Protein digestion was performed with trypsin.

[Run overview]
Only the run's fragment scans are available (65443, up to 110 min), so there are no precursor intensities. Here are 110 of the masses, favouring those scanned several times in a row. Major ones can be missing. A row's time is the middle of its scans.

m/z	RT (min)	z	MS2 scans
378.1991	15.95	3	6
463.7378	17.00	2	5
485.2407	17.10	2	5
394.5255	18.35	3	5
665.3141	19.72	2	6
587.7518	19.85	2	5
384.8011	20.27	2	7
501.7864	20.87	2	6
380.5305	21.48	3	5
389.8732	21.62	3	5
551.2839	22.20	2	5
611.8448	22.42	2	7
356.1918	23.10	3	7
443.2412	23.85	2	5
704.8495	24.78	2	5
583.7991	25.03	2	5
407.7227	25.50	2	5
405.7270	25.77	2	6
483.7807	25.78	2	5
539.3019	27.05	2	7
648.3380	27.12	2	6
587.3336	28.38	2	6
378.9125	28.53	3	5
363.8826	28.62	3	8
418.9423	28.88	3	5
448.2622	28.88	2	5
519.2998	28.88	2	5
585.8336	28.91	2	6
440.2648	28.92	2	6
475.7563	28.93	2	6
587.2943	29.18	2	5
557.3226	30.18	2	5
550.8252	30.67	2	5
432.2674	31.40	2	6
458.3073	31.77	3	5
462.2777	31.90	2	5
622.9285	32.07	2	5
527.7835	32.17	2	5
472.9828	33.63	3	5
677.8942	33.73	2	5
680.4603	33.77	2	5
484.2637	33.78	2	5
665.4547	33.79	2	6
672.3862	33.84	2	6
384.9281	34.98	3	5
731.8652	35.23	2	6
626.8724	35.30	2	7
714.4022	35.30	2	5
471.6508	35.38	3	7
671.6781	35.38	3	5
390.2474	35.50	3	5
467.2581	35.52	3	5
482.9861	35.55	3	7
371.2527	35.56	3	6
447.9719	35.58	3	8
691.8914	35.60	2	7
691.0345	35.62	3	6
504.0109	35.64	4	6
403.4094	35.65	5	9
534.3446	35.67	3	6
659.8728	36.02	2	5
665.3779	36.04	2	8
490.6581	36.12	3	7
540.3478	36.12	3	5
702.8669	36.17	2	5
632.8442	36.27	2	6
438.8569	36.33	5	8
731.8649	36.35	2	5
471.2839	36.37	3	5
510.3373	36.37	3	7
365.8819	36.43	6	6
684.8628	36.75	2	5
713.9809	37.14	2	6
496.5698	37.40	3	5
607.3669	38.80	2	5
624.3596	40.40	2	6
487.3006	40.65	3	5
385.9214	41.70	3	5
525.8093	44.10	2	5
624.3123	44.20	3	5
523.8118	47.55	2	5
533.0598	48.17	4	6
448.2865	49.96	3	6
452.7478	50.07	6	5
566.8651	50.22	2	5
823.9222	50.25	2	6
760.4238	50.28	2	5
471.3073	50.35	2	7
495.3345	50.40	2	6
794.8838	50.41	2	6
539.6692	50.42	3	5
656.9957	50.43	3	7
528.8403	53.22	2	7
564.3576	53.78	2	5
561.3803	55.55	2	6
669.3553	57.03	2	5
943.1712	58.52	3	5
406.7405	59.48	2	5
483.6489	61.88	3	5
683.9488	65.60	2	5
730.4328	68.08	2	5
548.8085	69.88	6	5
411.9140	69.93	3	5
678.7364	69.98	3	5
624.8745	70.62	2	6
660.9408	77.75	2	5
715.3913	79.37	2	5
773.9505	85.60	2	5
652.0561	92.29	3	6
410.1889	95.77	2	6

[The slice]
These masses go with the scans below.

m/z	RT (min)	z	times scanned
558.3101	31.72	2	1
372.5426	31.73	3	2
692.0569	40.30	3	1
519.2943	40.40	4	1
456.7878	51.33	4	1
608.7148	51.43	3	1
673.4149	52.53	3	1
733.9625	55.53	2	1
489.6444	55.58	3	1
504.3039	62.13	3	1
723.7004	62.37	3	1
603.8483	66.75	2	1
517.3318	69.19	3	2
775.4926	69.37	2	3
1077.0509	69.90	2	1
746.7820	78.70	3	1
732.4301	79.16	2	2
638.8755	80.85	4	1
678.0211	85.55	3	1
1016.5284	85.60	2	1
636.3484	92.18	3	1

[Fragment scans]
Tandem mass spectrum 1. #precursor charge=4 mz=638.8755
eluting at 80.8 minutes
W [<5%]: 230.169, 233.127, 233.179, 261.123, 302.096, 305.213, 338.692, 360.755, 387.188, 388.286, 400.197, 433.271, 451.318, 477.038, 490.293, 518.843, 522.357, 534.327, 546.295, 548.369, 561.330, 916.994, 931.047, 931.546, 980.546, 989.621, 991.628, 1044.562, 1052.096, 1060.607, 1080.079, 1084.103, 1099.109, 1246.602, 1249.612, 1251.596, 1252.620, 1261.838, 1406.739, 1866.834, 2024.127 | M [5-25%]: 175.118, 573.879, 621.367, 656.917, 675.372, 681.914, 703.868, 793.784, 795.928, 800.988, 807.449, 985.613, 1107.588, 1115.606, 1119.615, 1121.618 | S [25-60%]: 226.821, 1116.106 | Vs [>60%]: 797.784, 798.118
Matched peaks: 703.868 -> b10²⁺ | 573.879 -> y7²⁺ | 175.118 -> y1 | 675.372 -> b4 | 795.928 -> b12²⁺ | 800.988 -> y11-NH3²⁺ | 681.914 -> y9²⁺ | 305.213 -> intact tag | 1060.607 -> y16²⁺ | 561.330 -> b3 | 490.293 -> b2 | 546.295 -> b7²⁺ | 360.755 -> y3²⁺ | 916.994 -> b14²⁺ | 433.271 -> b1 | 1052.096 -> y16-NH3²⁺ | 931.047 -> y13-NH3²⁺ | 1406.739 -> b10 | 387.188 -> int VTDA
Assignment: [+304.2071]-QGANPYRVTDALIEK[+304.2071]LR
Posterior probability: 0.99

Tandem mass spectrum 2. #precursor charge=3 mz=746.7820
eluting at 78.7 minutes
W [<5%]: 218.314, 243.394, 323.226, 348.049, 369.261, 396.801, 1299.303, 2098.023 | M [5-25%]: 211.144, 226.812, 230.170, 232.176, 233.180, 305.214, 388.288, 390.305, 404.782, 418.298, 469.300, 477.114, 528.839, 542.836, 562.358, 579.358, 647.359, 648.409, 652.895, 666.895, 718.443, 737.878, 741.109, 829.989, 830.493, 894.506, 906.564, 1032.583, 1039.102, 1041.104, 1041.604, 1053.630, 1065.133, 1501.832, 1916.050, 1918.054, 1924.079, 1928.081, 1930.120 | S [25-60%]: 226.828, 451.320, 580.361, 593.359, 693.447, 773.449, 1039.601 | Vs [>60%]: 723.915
Matched peaks: 723.915 -> b7²⁺ | 693.447 -> y3 | 451.320 -> y1 | 773.449 -> b8²⁺ | 580.361 -> y2 | 593.359 -> b5²⁺ | 469.300 -> b3²⁺ | 666.895 -> b6²⁺ | 542.836 -> b4²⁺ | 741.109 -> parent-NH3³⁺ | 305.214 -> intact tag | 1053.630 -> y6 | 830.493 -> b9²⁺+i | 906.564 -> y5 | 829.989 -> b9²⁺ | 1501.832 -> y10 | 404.782 -> b2²⁺ | 562.358 -> y2-H2O | 894.506 -> b10²⁺ | 369.261 -> b1²⁺
Assignment: [+304.2071]-K[+304.2071]AEFTFNVLEK[+304.2071]
Posterior probability: 0.99

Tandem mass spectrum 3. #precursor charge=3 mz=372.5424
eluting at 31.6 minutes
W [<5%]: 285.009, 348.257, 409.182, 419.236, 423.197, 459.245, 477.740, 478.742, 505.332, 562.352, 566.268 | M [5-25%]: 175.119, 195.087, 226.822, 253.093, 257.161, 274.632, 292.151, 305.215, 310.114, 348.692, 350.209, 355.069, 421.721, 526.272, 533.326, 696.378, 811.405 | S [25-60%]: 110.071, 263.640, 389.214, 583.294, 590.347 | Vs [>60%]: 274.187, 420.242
Matched peaks: 274.187 -> y2 | 420.242 -> b1 | 389.214 -> y3 | 110.071 -> imm. H | 263.640 -> y4²⁺ | 590.347 -> b3 | 583.294 -> y5 | 175.119 -> y1 | 292.151 -> y5²⁺ | 533.326 -> b2 | 526.272 -> y4 | 696.378 -> y6 | 253.093 -> int HD | 348.692 -> y6²⁺ | 310.114 -> int GHD | 305.215 -> intact tag | 421.721 -> b5²⁺ | 195.087 -> int GH | 257.161 -> y2-NH3 | 423.197 -> int LGHD | 505.332 -> a2 | 566.268 -> y5-NH3 | 562.352 -> a3 | 409.182 -> int GHDV
Assignment: [+304.2071]-DLGHDVR
Posterior probability: 0.99

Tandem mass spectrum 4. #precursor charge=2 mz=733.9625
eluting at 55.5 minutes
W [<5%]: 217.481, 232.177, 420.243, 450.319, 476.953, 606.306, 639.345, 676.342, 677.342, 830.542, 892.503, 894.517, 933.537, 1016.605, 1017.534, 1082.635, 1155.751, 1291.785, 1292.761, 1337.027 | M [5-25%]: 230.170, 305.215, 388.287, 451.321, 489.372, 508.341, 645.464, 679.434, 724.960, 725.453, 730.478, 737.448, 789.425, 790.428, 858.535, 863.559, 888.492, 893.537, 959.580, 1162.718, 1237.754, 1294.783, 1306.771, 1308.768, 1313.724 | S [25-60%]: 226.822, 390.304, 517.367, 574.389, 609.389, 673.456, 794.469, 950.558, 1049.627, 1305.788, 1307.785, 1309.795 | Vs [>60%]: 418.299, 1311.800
Matched peaks: 418.299 -> b1 | 794.469 -> y5 | 1049.627 -> y8 | 950.558 -> y7 | 517.367 -> b2 | 390.304 -> a1 | 673.456 -> b4 | 574.389 -> b3 | 609.389 -> y3 | 305.215 -> intact tag | 508.341 -> y2 | 858.535 -> b6 | 451.321 -> y1 | 645.464 -> a4 | 959.580 -> b7 | 737.448 -> y4 | 730.478 -> b5 | 724.960 -> parent-H2O²⁺ | 725.453 -> parent-NH3²⁺ | 893.537 -> y6 | 489.372 -> a2 | 830.542 -> a6 | 933.537 -> y7-NH3 | 1016.605 -> b8
Assignment: [+304.2071]-IVGVGQTGK[+304.2071]
Posterior probability: 0.99
Likely co-fragmented peptide: [+304.2071]-DADALVEK[+304.2071] (2+), giving 606.306 -> b3 | 677.342 -> b4 | 679.434 -> y3 | 790.428 -> b5

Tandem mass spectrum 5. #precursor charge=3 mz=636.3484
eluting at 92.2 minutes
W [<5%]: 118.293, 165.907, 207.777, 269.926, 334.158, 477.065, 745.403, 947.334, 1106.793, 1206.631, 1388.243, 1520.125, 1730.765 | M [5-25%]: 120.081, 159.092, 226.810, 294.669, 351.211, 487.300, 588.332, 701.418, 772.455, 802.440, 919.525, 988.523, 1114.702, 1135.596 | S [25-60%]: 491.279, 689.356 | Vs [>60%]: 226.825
Matched peaks: 689.356 -> y6 | 491.279 -> b2 | 802.440 -> y7 | 772.455 -> b5 | 588.332 -> b3 | 159.092 -> imm. W | 988.523 -> y8 | 120.081 -> imm. F | 919.525 -> b6 | 701.418 -> b4 | 487.300 -> y4 | 1135.596 -> y9 | 1206.631 -> y10 | 334.158 -> int FW
Assignment: [+304.2071]-ADPLAFWLSDQLAR
Posterior probability: 0.99

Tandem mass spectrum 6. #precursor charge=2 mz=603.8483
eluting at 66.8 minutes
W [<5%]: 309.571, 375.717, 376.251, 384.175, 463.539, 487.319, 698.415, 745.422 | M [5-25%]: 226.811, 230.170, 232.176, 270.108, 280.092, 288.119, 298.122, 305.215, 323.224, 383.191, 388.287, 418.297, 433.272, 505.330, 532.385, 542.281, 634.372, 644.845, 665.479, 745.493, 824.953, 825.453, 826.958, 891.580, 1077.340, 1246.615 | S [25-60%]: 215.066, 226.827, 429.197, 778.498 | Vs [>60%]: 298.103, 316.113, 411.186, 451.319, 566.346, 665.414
Matched peaks: 316.113 -> b3 | 665.414 -> y3 | 298.103 -> b3-H2O | 451.319 -> y1 | 411.186 -> b4-H2O | 778.498 -> y4 | 429.197 -> b4 | 305.215 -> intact tag | 288.119 -> a3 | 542.281 -> b5 | 891.580 -> y5
Assignment: EGEIIDVK[+304.2071]
Posterior probability: 0.85
Next best: EGEIIVDK[+304.2071] (0.10)
Two adjacent residues could be the other way round.

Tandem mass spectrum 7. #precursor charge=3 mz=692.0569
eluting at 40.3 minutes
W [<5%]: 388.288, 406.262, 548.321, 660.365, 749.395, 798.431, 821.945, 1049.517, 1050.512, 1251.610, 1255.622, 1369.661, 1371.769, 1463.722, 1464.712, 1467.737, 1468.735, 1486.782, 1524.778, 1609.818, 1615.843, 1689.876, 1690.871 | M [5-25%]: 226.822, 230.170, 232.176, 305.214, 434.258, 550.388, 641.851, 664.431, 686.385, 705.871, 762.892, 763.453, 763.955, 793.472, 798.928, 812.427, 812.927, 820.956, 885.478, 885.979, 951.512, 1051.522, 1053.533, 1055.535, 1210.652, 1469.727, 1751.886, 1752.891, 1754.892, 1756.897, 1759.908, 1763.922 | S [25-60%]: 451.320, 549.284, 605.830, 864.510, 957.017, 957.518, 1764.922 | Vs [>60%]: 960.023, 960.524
Matched peaks: 451.320 -> y1 | 605.830 -> b5²⁺ | 549.284 -> b2 | 864.510 -> y5 | 664.431 -> y3 | 762.892 -> b8²⁺ | 686.385 -> parent-NH3³⁺ | 434.258 -> b1 | 305.214 -> intact tag | 550.388 -> y2 | 812.927 -> b9²⁺+i | 705.871 -> b7²⁺ | 793.472 -> y4 | 812.427 -> b9²⁺ | 820.956 -> y9²⁺ | 1210.652 -> b5 | 1524.778 -> b8 | 406.262 -> a1 | 548.321 -> b4²⁺
Assignment: [+304.2071]-EDNK[+304.2071]DAENVK[+304.2071]
Posterior probability: 0.99

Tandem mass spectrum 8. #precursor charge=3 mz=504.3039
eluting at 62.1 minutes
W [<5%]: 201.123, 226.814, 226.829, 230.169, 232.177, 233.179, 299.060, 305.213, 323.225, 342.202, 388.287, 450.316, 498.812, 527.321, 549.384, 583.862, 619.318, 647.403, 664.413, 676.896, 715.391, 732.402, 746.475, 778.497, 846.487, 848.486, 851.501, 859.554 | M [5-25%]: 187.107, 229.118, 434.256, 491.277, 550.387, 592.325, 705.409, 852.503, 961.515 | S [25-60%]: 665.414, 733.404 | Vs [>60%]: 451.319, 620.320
Against scan 6, this peptide measures about 304.21 Da heavier. Recurring here: scan 6's y1, y3 and y4. Moved by the same mass: scan 6's b3 to 620.320, b4 to 733.404, b5 to 846.487.
Matched peaks: 620.320 -> b3 | 451.319 -> y1 | 733.404 -> b4 | 665.414 -> y3 | 550.387 -> y2 | 592.325 -> a3 | 705.409 -> a4 | 961.515 -> b6 | 434.256 -> b1 | 491.277 -> b2 | 229.118 -> int ID | 846.487 -> b5 | 305.213 -> intact tag | 778.497 -> y4 | 647.403 -> y3-H2O | 715.391 -> b4-H2O | 201.123 -> int ID-CO | 342.202 -> int IID
Assignment: [+304.2071]-EGEIIDVK[+304.2071]
Posterior probability: 0.99

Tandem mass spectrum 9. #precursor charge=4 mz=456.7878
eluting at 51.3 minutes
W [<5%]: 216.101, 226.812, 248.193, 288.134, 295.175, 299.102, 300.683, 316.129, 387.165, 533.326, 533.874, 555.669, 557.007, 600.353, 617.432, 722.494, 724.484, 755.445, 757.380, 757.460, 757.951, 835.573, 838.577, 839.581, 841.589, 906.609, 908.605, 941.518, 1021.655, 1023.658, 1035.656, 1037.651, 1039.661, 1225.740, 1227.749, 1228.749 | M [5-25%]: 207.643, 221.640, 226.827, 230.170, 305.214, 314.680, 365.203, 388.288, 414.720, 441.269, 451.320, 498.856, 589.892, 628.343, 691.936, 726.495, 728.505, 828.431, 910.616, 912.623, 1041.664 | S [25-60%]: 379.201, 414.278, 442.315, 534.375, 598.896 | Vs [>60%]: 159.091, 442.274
Matched peaks: 442.274 -> b1 | 159.091 -> imm. W | 534.375 -> y4²⁺ | 414.278 -> a1 | 379.201 -> b3²⁺ | 442.315 -> y2²⁺ | 598.896 -> y5²⁺ | 451.320 -> y1 | 414.720 -> b4²⁺ | 305.214 -> intact tag | 498.856 -> y3²⁺ | 314.680 -> b2²⁺ | 221.640 -> b1²⁺ | 691.936 -> y6²⁺ | 589.892 -> y5-H2O²⁺ | 828.431 -> b4 | 316.129 -> int WE | 387.165 -> int WEA | 600.353 -> a2 | 941.518 -> b5 | 288.134 -> int WE-CO | 617.432 -> int AIK[+304.2071]
Assignment: [+304.2071]-HWEAIK[+304.2071]K[+304.2071]
Posterior probability: 0.99

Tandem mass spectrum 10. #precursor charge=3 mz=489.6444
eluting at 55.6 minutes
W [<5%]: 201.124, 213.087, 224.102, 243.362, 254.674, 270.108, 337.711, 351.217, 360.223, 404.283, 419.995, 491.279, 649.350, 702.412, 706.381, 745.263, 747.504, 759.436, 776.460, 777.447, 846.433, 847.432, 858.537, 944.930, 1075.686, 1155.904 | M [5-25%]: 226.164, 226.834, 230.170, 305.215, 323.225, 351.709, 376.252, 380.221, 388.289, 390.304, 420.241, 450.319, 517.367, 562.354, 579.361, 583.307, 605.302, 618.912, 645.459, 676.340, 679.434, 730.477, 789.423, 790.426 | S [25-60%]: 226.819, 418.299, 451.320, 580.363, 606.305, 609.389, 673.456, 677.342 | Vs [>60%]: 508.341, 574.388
The same neutral mass as scan 4, at another charge and at about the same time. Shared peaks include that scan's b2, b3, b4, b5, b6, y1, y2 and y3.
Matched peaks: 574.388 -> b3 | 508.341 -> y2 | 418.299 -> b1 | 451.320 -> y1 | 609.389 -> y3 | 673.456 -> b4 | 517.367 -> b2 | 390.304 -> a1 | 730.477 -> b5 | 305.215 -> intact tag | 645.459 -> a4 | 226.164 -> y1²⁺ | 360.223 -> y4-H2O²⁺ | 858.537 -> b6 | 254.674 -> y2²⁺ | 777.447 -> y5-NH3 | 776.460 -> y5-H2O
Assignment: [+304.2071]-IVGVGQTGK[+304.2071]
Posterior probability: 0.99

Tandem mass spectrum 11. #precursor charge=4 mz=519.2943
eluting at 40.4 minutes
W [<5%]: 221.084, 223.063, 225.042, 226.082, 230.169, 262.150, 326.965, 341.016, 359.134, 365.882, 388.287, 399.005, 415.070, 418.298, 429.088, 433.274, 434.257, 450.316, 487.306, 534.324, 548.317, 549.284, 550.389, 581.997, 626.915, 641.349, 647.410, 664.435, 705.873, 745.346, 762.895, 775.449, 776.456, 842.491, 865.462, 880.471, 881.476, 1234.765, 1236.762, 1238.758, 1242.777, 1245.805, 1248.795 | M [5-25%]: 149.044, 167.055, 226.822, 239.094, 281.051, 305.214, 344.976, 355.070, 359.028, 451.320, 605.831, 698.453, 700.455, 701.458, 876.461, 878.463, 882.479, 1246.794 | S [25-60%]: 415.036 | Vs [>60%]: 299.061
The same neutral mass as scan 7, at another charge and at about the same time. Shared peaks include scan 7's b2, b4²⁺, b5²⁺, b7²⁺, b8²⁺, y1, y2 and y3.
Matched peaks: 451.320 -> y1 | 605.831 -> b5²⁺ | 305.214 -> intact tag | 548.317 -> b4²⁺ | 762.895 -> b8²⁺ | 641.349 -> b6²⁺ | 705.873 -> b7²⁺ | 549.284 -> b2 | 434.257 -> b1 | 664.435 -> y3 | 550.389 -> y2 | 647.410 -> y3-NH3 | 776.456 -> y4-NH3
Assignment: [+304.2071]-EDNK[+304.2071]DAENVK[+304.2071]
Posterior probability: 0.99

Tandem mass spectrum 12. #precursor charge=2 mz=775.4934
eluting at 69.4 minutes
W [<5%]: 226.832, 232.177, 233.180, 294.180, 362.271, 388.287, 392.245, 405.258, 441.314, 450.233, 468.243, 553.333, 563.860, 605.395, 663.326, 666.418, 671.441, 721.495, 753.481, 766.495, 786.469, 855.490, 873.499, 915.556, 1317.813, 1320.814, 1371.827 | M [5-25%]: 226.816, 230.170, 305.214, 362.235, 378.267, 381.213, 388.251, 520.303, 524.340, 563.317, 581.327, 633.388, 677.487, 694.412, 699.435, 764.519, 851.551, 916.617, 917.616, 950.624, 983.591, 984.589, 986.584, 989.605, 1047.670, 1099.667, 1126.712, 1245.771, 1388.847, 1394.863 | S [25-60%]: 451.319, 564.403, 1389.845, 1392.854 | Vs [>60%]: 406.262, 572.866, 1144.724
Matched peaks: 406.262 -> b1 | 1144.724 -> y8 | 572.866 -> y8²⁺ | 451.319 -> y1 | 564.403 -> y2 | 851.551 -> y5 | 1047.670 -> y7 | 378.267 -> a1 | 764.519 -> y4 | 581.327 -> int PPVSSL | 305.214 -> intact tag | 1099.667 -> b8 | 986.584 -> b7 | 699.435 -> b4 | 677.487 -> y3 | 524.340 -> y7²⁺ | 381.213 -> int PPVS | 950.624 -> y6 | 1126.712 -> y8-H2O | 294.180 -> int PPV | 873.499 -> b6 | 766.495 -> parent-H2O²⁺ | 786.469 -> b5 | 468.243 -> int PPVSS | 855.490 -> b6-H2O | 671.441 -> a4 | 563.860 -> y8-H2O²⁺
Assignment: [+304.2071]-TPPVSSLIK[+304.2071]
Posterior probability: 0.99

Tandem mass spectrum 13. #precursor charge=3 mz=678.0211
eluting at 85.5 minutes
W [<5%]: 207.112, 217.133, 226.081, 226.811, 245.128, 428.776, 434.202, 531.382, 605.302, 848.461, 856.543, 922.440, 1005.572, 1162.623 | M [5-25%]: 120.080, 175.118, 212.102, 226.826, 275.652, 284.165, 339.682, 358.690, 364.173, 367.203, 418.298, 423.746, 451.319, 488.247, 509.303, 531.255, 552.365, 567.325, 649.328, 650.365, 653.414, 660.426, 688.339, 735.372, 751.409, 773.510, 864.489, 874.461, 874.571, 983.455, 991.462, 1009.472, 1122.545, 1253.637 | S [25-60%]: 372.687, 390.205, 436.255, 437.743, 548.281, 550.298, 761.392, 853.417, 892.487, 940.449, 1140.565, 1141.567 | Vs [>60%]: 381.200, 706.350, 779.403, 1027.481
Matched peaks: 779.403 -> b4 | 1027.481 -> y9 | 706.350 -> y6 | 761.392 -> b4-H2O | 436.255 -> b1 | 550.298 -> b2 | 892.487 -> b5 | 548.281 -> y4 | 940.449 -> y8 | 853.417 -> y7 | 1141.567 -> y10+i | 1140.565 -> y10 | 531.255 -> y4-NH3 | 175.118 -> y1 | 120.080 -> imm. F | 649.328 -> y5 | 1009.472 -> y9-H2O | 688.339 -> y6-H2O | 751.409 -> a4 | 864.489 -> a5 | 650.365 -> a3 | 1122.545 -> y10-H2O | 217.133 -> int PF-CO | 434.202 -> y3-NH3 | 245.128 -> int PF | 922.440 -> y8-H2O | 1005.572 -> b6
Assignment: [+304.2071]-MNQTLLSSFGTPFER
Posterior probability: 0.99

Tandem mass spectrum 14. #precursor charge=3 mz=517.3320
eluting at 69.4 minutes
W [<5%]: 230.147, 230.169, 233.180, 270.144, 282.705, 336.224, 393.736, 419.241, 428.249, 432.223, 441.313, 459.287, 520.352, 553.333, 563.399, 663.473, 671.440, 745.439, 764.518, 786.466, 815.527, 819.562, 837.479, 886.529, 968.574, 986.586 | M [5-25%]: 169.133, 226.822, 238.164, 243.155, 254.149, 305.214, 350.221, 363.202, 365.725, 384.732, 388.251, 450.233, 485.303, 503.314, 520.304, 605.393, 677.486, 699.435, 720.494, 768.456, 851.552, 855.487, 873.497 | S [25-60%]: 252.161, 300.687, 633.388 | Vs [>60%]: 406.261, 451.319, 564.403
Same neutral mass as scan 12, at another charge and at about the same time. Shared peaks include scan 12's b5, b6, b7, y1, y2, y3, y4 and y5.
Matched peaks: 451.319 -> y1 | 564.403 -> y2 | 406.261 -> b1 | 855.487 -> b6-H2O | 699.435 -> b4 | 873.497 -> b6 | 768.456 -> b5-H2O | 503.314 -> b2 | 485.303 -> b2-H2O | 851.552 -> y5 | 677.486 -> y3 | 305.214 -> intact tag | 764.518 -> y4 | 786.466 -> b5 | 282.705 -> y2²⁺ | 671.440 -> a4 | 986.586 -> b7 | 968.574 -> b7-H2O
Assignment: [+304.2071]-TPPVSSLIK[+304.2071]
Posterior probability: 0.99
Likely co-fragmented peptide: [+304.2071]-SAGIPVGVIK[+304.2071] (3+), giving 520.304 -> b3 | 633.388 -> b4 | 663.473 -> y3 | 720.494 -> y4 | 819.562 -> y5 | 886.529 -> b7

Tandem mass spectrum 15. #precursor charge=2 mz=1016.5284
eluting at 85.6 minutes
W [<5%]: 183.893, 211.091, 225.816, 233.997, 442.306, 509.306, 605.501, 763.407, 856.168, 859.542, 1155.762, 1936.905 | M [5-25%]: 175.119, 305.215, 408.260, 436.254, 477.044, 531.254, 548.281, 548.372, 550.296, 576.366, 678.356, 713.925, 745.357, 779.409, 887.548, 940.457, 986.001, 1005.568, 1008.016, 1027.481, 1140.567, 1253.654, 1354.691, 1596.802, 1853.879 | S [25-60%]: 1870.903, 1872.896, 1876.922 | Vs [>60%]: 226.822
The same neutral mass as scan 13, in a different charge state and at about the same time. Shared peaks include that scan's b2, b4, b6, y1, y4, y8, y9 and y10.
Matched peaks: 1027.481 -> y9 | 436.254 -> b1 | 1596.802 -> y14 | 678.356 -> b3 | 1253.654 -> y11 | 1008.016 -> parent-NH3²⁺ | 1140.567 -> y10 | 175.119 -> y1 | 531.254 -> y4-NH3 | 779.409 -> b4 | 1354.691 -> y12 | 408.260 -> a1 | 548.281 -> y4 | 550.296 -> b2 | 305.215 -> intact tag | 1005.568 -> b6 | 940.457 -> y8
Assignment: [+304.2071]-MNQTLLSSFGTPFER
Posterior probability: 0.99

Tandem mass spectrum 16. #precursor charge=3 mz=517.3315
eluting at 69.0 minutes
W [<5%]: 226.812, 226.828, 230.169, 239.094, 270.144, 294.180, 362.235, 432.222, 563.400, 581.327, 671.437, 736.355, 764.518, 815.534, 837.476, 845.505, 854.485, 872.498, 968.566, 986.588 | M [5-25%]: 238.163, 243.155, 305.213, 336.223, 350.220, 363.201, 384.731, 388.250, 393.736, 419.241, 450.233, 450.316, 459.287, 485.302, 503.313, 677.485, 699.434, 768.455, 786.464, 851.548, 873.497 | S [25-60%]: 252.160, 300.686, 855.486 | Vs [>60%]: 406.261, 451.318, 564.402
Same neutral mass as scan 12, in a different charge state and at about the same time. Shared peaks include scan 12's b5, b6, b7, y1, y2, y3, y4 and y5.
Matched peaks: 451.318 -> y1 | 564.402 -> y2 | 406.261 -> b1 | 855.486 -> b6-H2O | 699.434 -> b4 | 873.497 -> b6 | 768.455 -> b5-H2O | 677.485 -> y3 | 503.313 -> b2 | 485.302 -> b2-H2O | 851.548 -> y5 | 305.213 -> intact tag | 786.464 -> b5 | 764.518 -> y4 | 671.437 -> a4 | 986.588 -> b7 | 294.180 -> int PPV | 968.566 -> b7-H2O | 845.505 -> a6 | 581.327 -> int PPVSSL
Assignment: [+304.2071]-TPPVSSLIK[+304.2071]
Posterior probability: 0.99

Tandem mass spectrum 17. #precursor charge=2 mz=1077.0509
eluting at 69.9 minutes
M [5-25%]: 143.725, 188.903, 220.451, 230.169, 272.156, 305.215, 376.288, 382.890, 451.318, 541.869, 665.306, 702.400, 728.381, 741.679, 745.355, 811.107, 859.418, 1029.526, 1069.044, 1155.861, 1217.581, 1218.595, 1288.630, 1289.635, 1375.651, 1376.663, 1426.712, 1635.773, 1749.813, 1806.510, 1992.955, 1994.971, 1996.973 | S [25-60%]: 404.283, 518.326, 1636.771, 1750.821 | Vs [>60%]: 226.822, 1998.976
Matched peaks: 404.283 -> b1 | 518.326 -> b2 | 305.215 -> intact tag | 1635.773 -> y15 | 728.381 -> y6 | 376.288 -> a1 | 1376.663 -> y13+i | 1749.813 -> y16 | 859.418 -> y7 | 1375.651 -> y13 | 1289.635 -> y12+i | 1217.581 -> y11 | 1029.526 -> y9 | 1288.630 -> y12
Assignment: [+304.2071]-VNPYSAGMGLMPGHVYR
Posterior probability: 0.99

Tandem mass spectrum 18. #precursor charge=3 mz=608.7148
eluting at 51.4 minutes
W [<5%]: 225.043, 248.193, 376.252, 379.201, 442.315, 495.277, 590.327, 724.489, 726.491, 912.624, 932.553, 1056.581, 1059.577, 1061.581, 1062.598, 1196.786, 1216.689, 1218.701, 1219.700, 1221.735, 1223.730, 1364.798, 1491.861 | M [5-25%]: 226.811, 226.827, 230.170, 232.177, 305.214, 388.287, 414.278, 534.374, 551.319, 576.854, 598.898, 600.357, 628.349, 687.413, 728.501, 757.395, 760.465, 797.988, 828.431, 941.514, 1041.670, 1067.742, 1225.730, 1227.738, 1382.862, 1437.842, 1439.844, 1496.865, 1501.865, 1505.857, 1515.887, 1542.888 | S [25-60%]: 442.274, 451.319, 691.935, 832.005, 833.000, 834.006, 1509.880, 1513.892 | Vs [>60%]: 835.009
Same neutral mass as scan 9, in a different charge state and at about the same time. The peaks in common include scan 9's b3²⁺, b4, b5, y1, y2²⁺, y4²⁺, y5²⁺ and y6²⁺.
Matched peaks: 442.274 -> b1 | 691.935 -> y6²⁺ | 451.319 -> y1 | 757.395 -> b3 | 414.278 -> a1 | 305.214 -> intact tag | 941.514 -> b5 | 628.349 -> b2 | 828.431 -> b4 | 598.898 -> y5²⁺ | 534.374 -> y4²⁺ | 1382.862 -> y6 | 1067.742 -> y4 | 687.413 -> b6²⁺ | 600.357 -> a2 | 379.201 -> b3²⁺ | 1196.786 -> y5 | 442.315 -> y2²⁺
Assignment: [+304.2071]-HWEAIK[+304.2071]K[+304.2071]
Posterior probability: 0.99

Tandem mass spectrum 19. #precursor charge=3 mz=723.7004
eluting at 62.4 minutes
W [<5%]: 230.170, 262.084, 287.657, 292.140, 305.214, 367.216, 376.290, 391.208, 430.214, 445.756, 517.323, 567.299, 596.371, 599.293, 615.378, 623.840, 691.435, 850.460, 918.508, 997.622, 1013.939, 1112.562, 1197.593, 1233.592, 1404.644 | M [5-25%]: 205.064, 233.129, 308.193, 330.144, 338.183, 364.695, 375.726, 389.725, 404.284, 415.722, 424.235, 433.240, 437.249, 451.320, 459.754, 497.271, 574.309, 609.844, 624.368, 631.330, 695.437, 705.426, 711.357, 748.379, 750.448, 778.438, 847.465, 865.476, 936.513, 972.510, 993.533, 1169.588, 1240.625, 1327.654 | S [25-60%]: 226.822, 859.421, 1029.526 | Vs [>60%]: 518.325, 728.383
Against scan 17, the neutral mass is about 15.99 Da heavier. Recurring here: scan 17's b1, b2, y6, y7 and y9. Shifted by that mass: that scan's y11 to 1233.592.
Matched peaks: 518.325 -> b2 | 728.383 -> y6 | 859.421 -> y7 | 1029.526 -> y9 | 778.438 -> b4 | 404.284 -> b1 | 364.695 -> y6²⁺ | 1169.588 -> a9 | 1327.654 -> y13-CH4SO | 972.510 -> y8 | 750.448 -> a4 | 993.533 -> b7 | 865.476 -> b5 | 847.465 -> b5-H2O | 338.183 -> y2 | 936.513 -> b6 | 631.330 -> y5 | 711.357 -> y6-NH3 | 437.249 -> y3 | 205.064 -> int GM[+15.9949] | 574.309 -> y4 | 1240.625 -> y12-CH4SO | 292.140 -> int PGH | 1233.592 -> y11 | 918.508 -> b6-H2O | 430.214 -> y7²⁺ | 376.290 -> a1 | 287.657 -> y4²⁺ | 1112.562 -> y10-CH4SO | 615.378 -> b3 | 305.214 -> intact tag | 391.208 -> int PGHV | 262.084 -> int GM[+15.9949]G | 1197.593 -> b9
Assignment: [+304.2071]-VNPYSAGM[+15.9949]GLMPGHVYR
Posterior probability: 0.99

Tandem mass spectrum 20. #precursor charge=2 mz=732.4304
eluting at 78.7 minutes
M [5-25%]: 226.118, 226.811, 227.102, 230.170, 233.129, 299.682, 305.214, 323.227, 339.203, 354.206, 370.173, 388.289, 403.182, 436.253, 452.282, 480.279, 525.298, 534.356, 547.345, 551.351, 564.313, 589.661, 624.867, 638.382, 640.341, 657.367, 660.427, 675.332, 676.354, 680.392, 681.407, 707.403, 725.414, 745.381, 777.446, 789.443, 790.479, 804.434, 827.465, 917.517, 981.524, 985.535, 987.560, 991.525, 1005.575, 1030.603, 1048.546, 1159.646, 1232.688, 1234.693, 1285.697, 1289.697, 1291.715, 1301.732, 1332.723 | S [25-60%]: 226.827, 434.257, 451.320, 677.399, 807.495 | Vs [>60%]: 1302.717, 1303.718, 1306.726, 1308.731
Matched peaks: 807.495 -> b4 | 434.257 -> b1 | 660.427 -> b3 | 1030.603 -> y9 | 305.214 -> intact tag | 547.345 -> b2 | 657.367 -> y6 | 917.517 -> y8 | 640.341 -> y6-NH3 | 804.434 -> y7
Assignment: [+304.2071]-EILFPQLSGR
Posterior probability: 0.90

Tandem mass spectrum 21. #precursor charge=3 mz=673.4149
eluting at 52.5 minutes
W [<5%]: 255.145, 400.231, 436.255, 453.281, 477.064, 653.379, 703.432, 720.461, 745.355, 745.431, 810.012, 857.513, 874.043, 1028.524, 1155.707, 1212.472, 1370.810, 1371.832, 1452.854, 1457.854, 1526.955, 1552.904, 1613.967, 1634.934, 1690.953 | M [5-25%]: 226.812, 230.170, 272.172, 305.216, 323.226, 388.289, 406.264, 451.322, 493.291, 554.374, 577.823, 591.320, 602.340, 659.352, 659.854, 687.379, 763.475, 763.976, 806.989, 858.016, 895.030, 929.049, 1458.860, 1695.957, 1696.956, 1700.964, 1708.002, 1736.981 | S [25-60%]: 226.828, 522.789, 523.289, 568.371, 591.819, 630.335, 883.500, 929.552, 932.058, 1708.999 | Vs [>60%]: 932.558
Matched peaks: 883.500 -> y8 | 568.371 -> b5²⁺ | 763.976 -> y11²⁺+i | 763.475 -> y11²⁺ | 493.291 -> b2 | 406.264 -> b1 | 305.216 -> intact tag | 806.989 -> y12²⁺ | 272.172 -> y2 | 687.379 -> y6 | 703.432 -> b4 | 255.145 -> y2-NH3 | 400.231 -> y3 | 810.012 -> b10²⁺ | 874.043 -> b11²⁺
Assignment: [+304.2071]-TSPLK[+304.2071]PVSTVQPR
Posterior probability: 0.99

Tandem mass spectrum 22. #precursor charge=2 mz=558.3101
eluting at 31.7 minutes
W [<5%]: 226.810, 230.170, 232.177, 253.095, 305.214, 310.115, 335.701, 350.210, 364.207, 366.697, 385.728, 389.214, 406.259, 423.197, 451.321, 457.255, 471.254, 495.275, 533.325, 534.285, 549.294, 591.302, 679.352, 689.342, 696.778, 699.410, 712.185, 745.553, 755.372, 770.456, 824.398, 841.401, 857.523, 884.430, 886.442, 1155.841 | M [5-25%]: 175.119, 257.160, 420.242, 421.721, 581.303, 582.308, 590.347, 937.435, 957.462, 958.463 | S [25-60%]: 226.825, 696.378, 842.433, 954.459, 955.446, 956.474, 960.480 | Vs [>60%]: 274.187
The same neutral mass as scan 3, at another charge and at about the same time. The peaks in common include that scan's b1, b2, b3, b5²⁺, y1, y2, y3 and y6.
Matched peaks: 274.187 -> y2 | 842.433 -> b5 | 696.378 -> y6 | 175.119 -> y1 | 421.721 -> b5²⁺ | 420.242 -> b1 | 590.347 -> b3 | 257.160 -> y2-NH3 | 533.325 -> b2 | 423.197 -> int LGHD | 305.214 -> intact tag | 364.207 -> b4²⁺ | 389.214 -> y3 | 679.352 -> y6-NH3 | 471.254 -> b6²⁺ | 253.095 -> int HD | 310.115 -> int GHD
Assignment: [+304.2071]-DLGHDVR
Posterior probability: 0.95

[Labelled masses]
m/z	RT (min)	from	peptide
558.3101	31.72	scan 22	[+304.2071]-DLGHDVR
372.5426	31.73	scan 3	[+304.2071]-DLGHDVR
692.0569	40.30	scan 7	[+304.2071]-EDNK[+304.2071]DAENVK[+304.2071]
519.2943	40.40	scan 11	[+304.2071]-EDNK[+304.2071]DAENVK[+304.2071]
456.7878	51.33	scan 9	[+304.2071]-HWEAIK[+304.2071]K[+304.2071]
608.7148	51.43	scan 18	[+304.2071]-HWEAIK[+304.2071]K[+304.2071]
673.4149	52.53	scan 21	[+304.2071]-TSPLK[+304.2071]PVSTVQPR
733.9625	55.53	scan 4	[+304.2071]-IVGVGQTGK[+304.2071]
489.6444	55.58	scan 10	[+304.2071]-IVGVGQTGK[+304.2071]
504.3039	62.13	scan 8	[+304.2071]-EGEIIDVK[+304.2071]
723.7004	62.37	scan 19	[+304.2071]-VNPYSAGM[+15.9949]GLMPGHVYR
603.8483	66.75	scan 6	EGEIIDVK[+304.2071]
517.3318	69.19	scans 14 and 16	[+304.2071]-TPPVSSLIK[+304.2071]
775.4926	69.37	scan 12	[+304.2071]-TPPVSSLIK[+304.2071]
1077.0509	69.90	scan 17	[+304.2071]-VNPYSAGMGLMPGHVYR
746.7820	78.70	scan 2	[+304.2071]-K[+304.2071]AEFTFNVLEK[+304.2071]
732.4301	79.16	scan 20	[+304.2071]-EILFPQLSGR
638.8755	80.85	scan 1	[+304.2071]-QGANPYRVTDALIEK[+304.2071]LR
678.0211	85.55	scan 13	[+304.2071]-MNQTLLSSFGTPFER
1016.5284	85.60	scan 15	[+304.2071]-MNQTLLSSFGTPFER
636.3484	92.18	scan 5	[+304.2071]-ADPLAFWLSDQLAR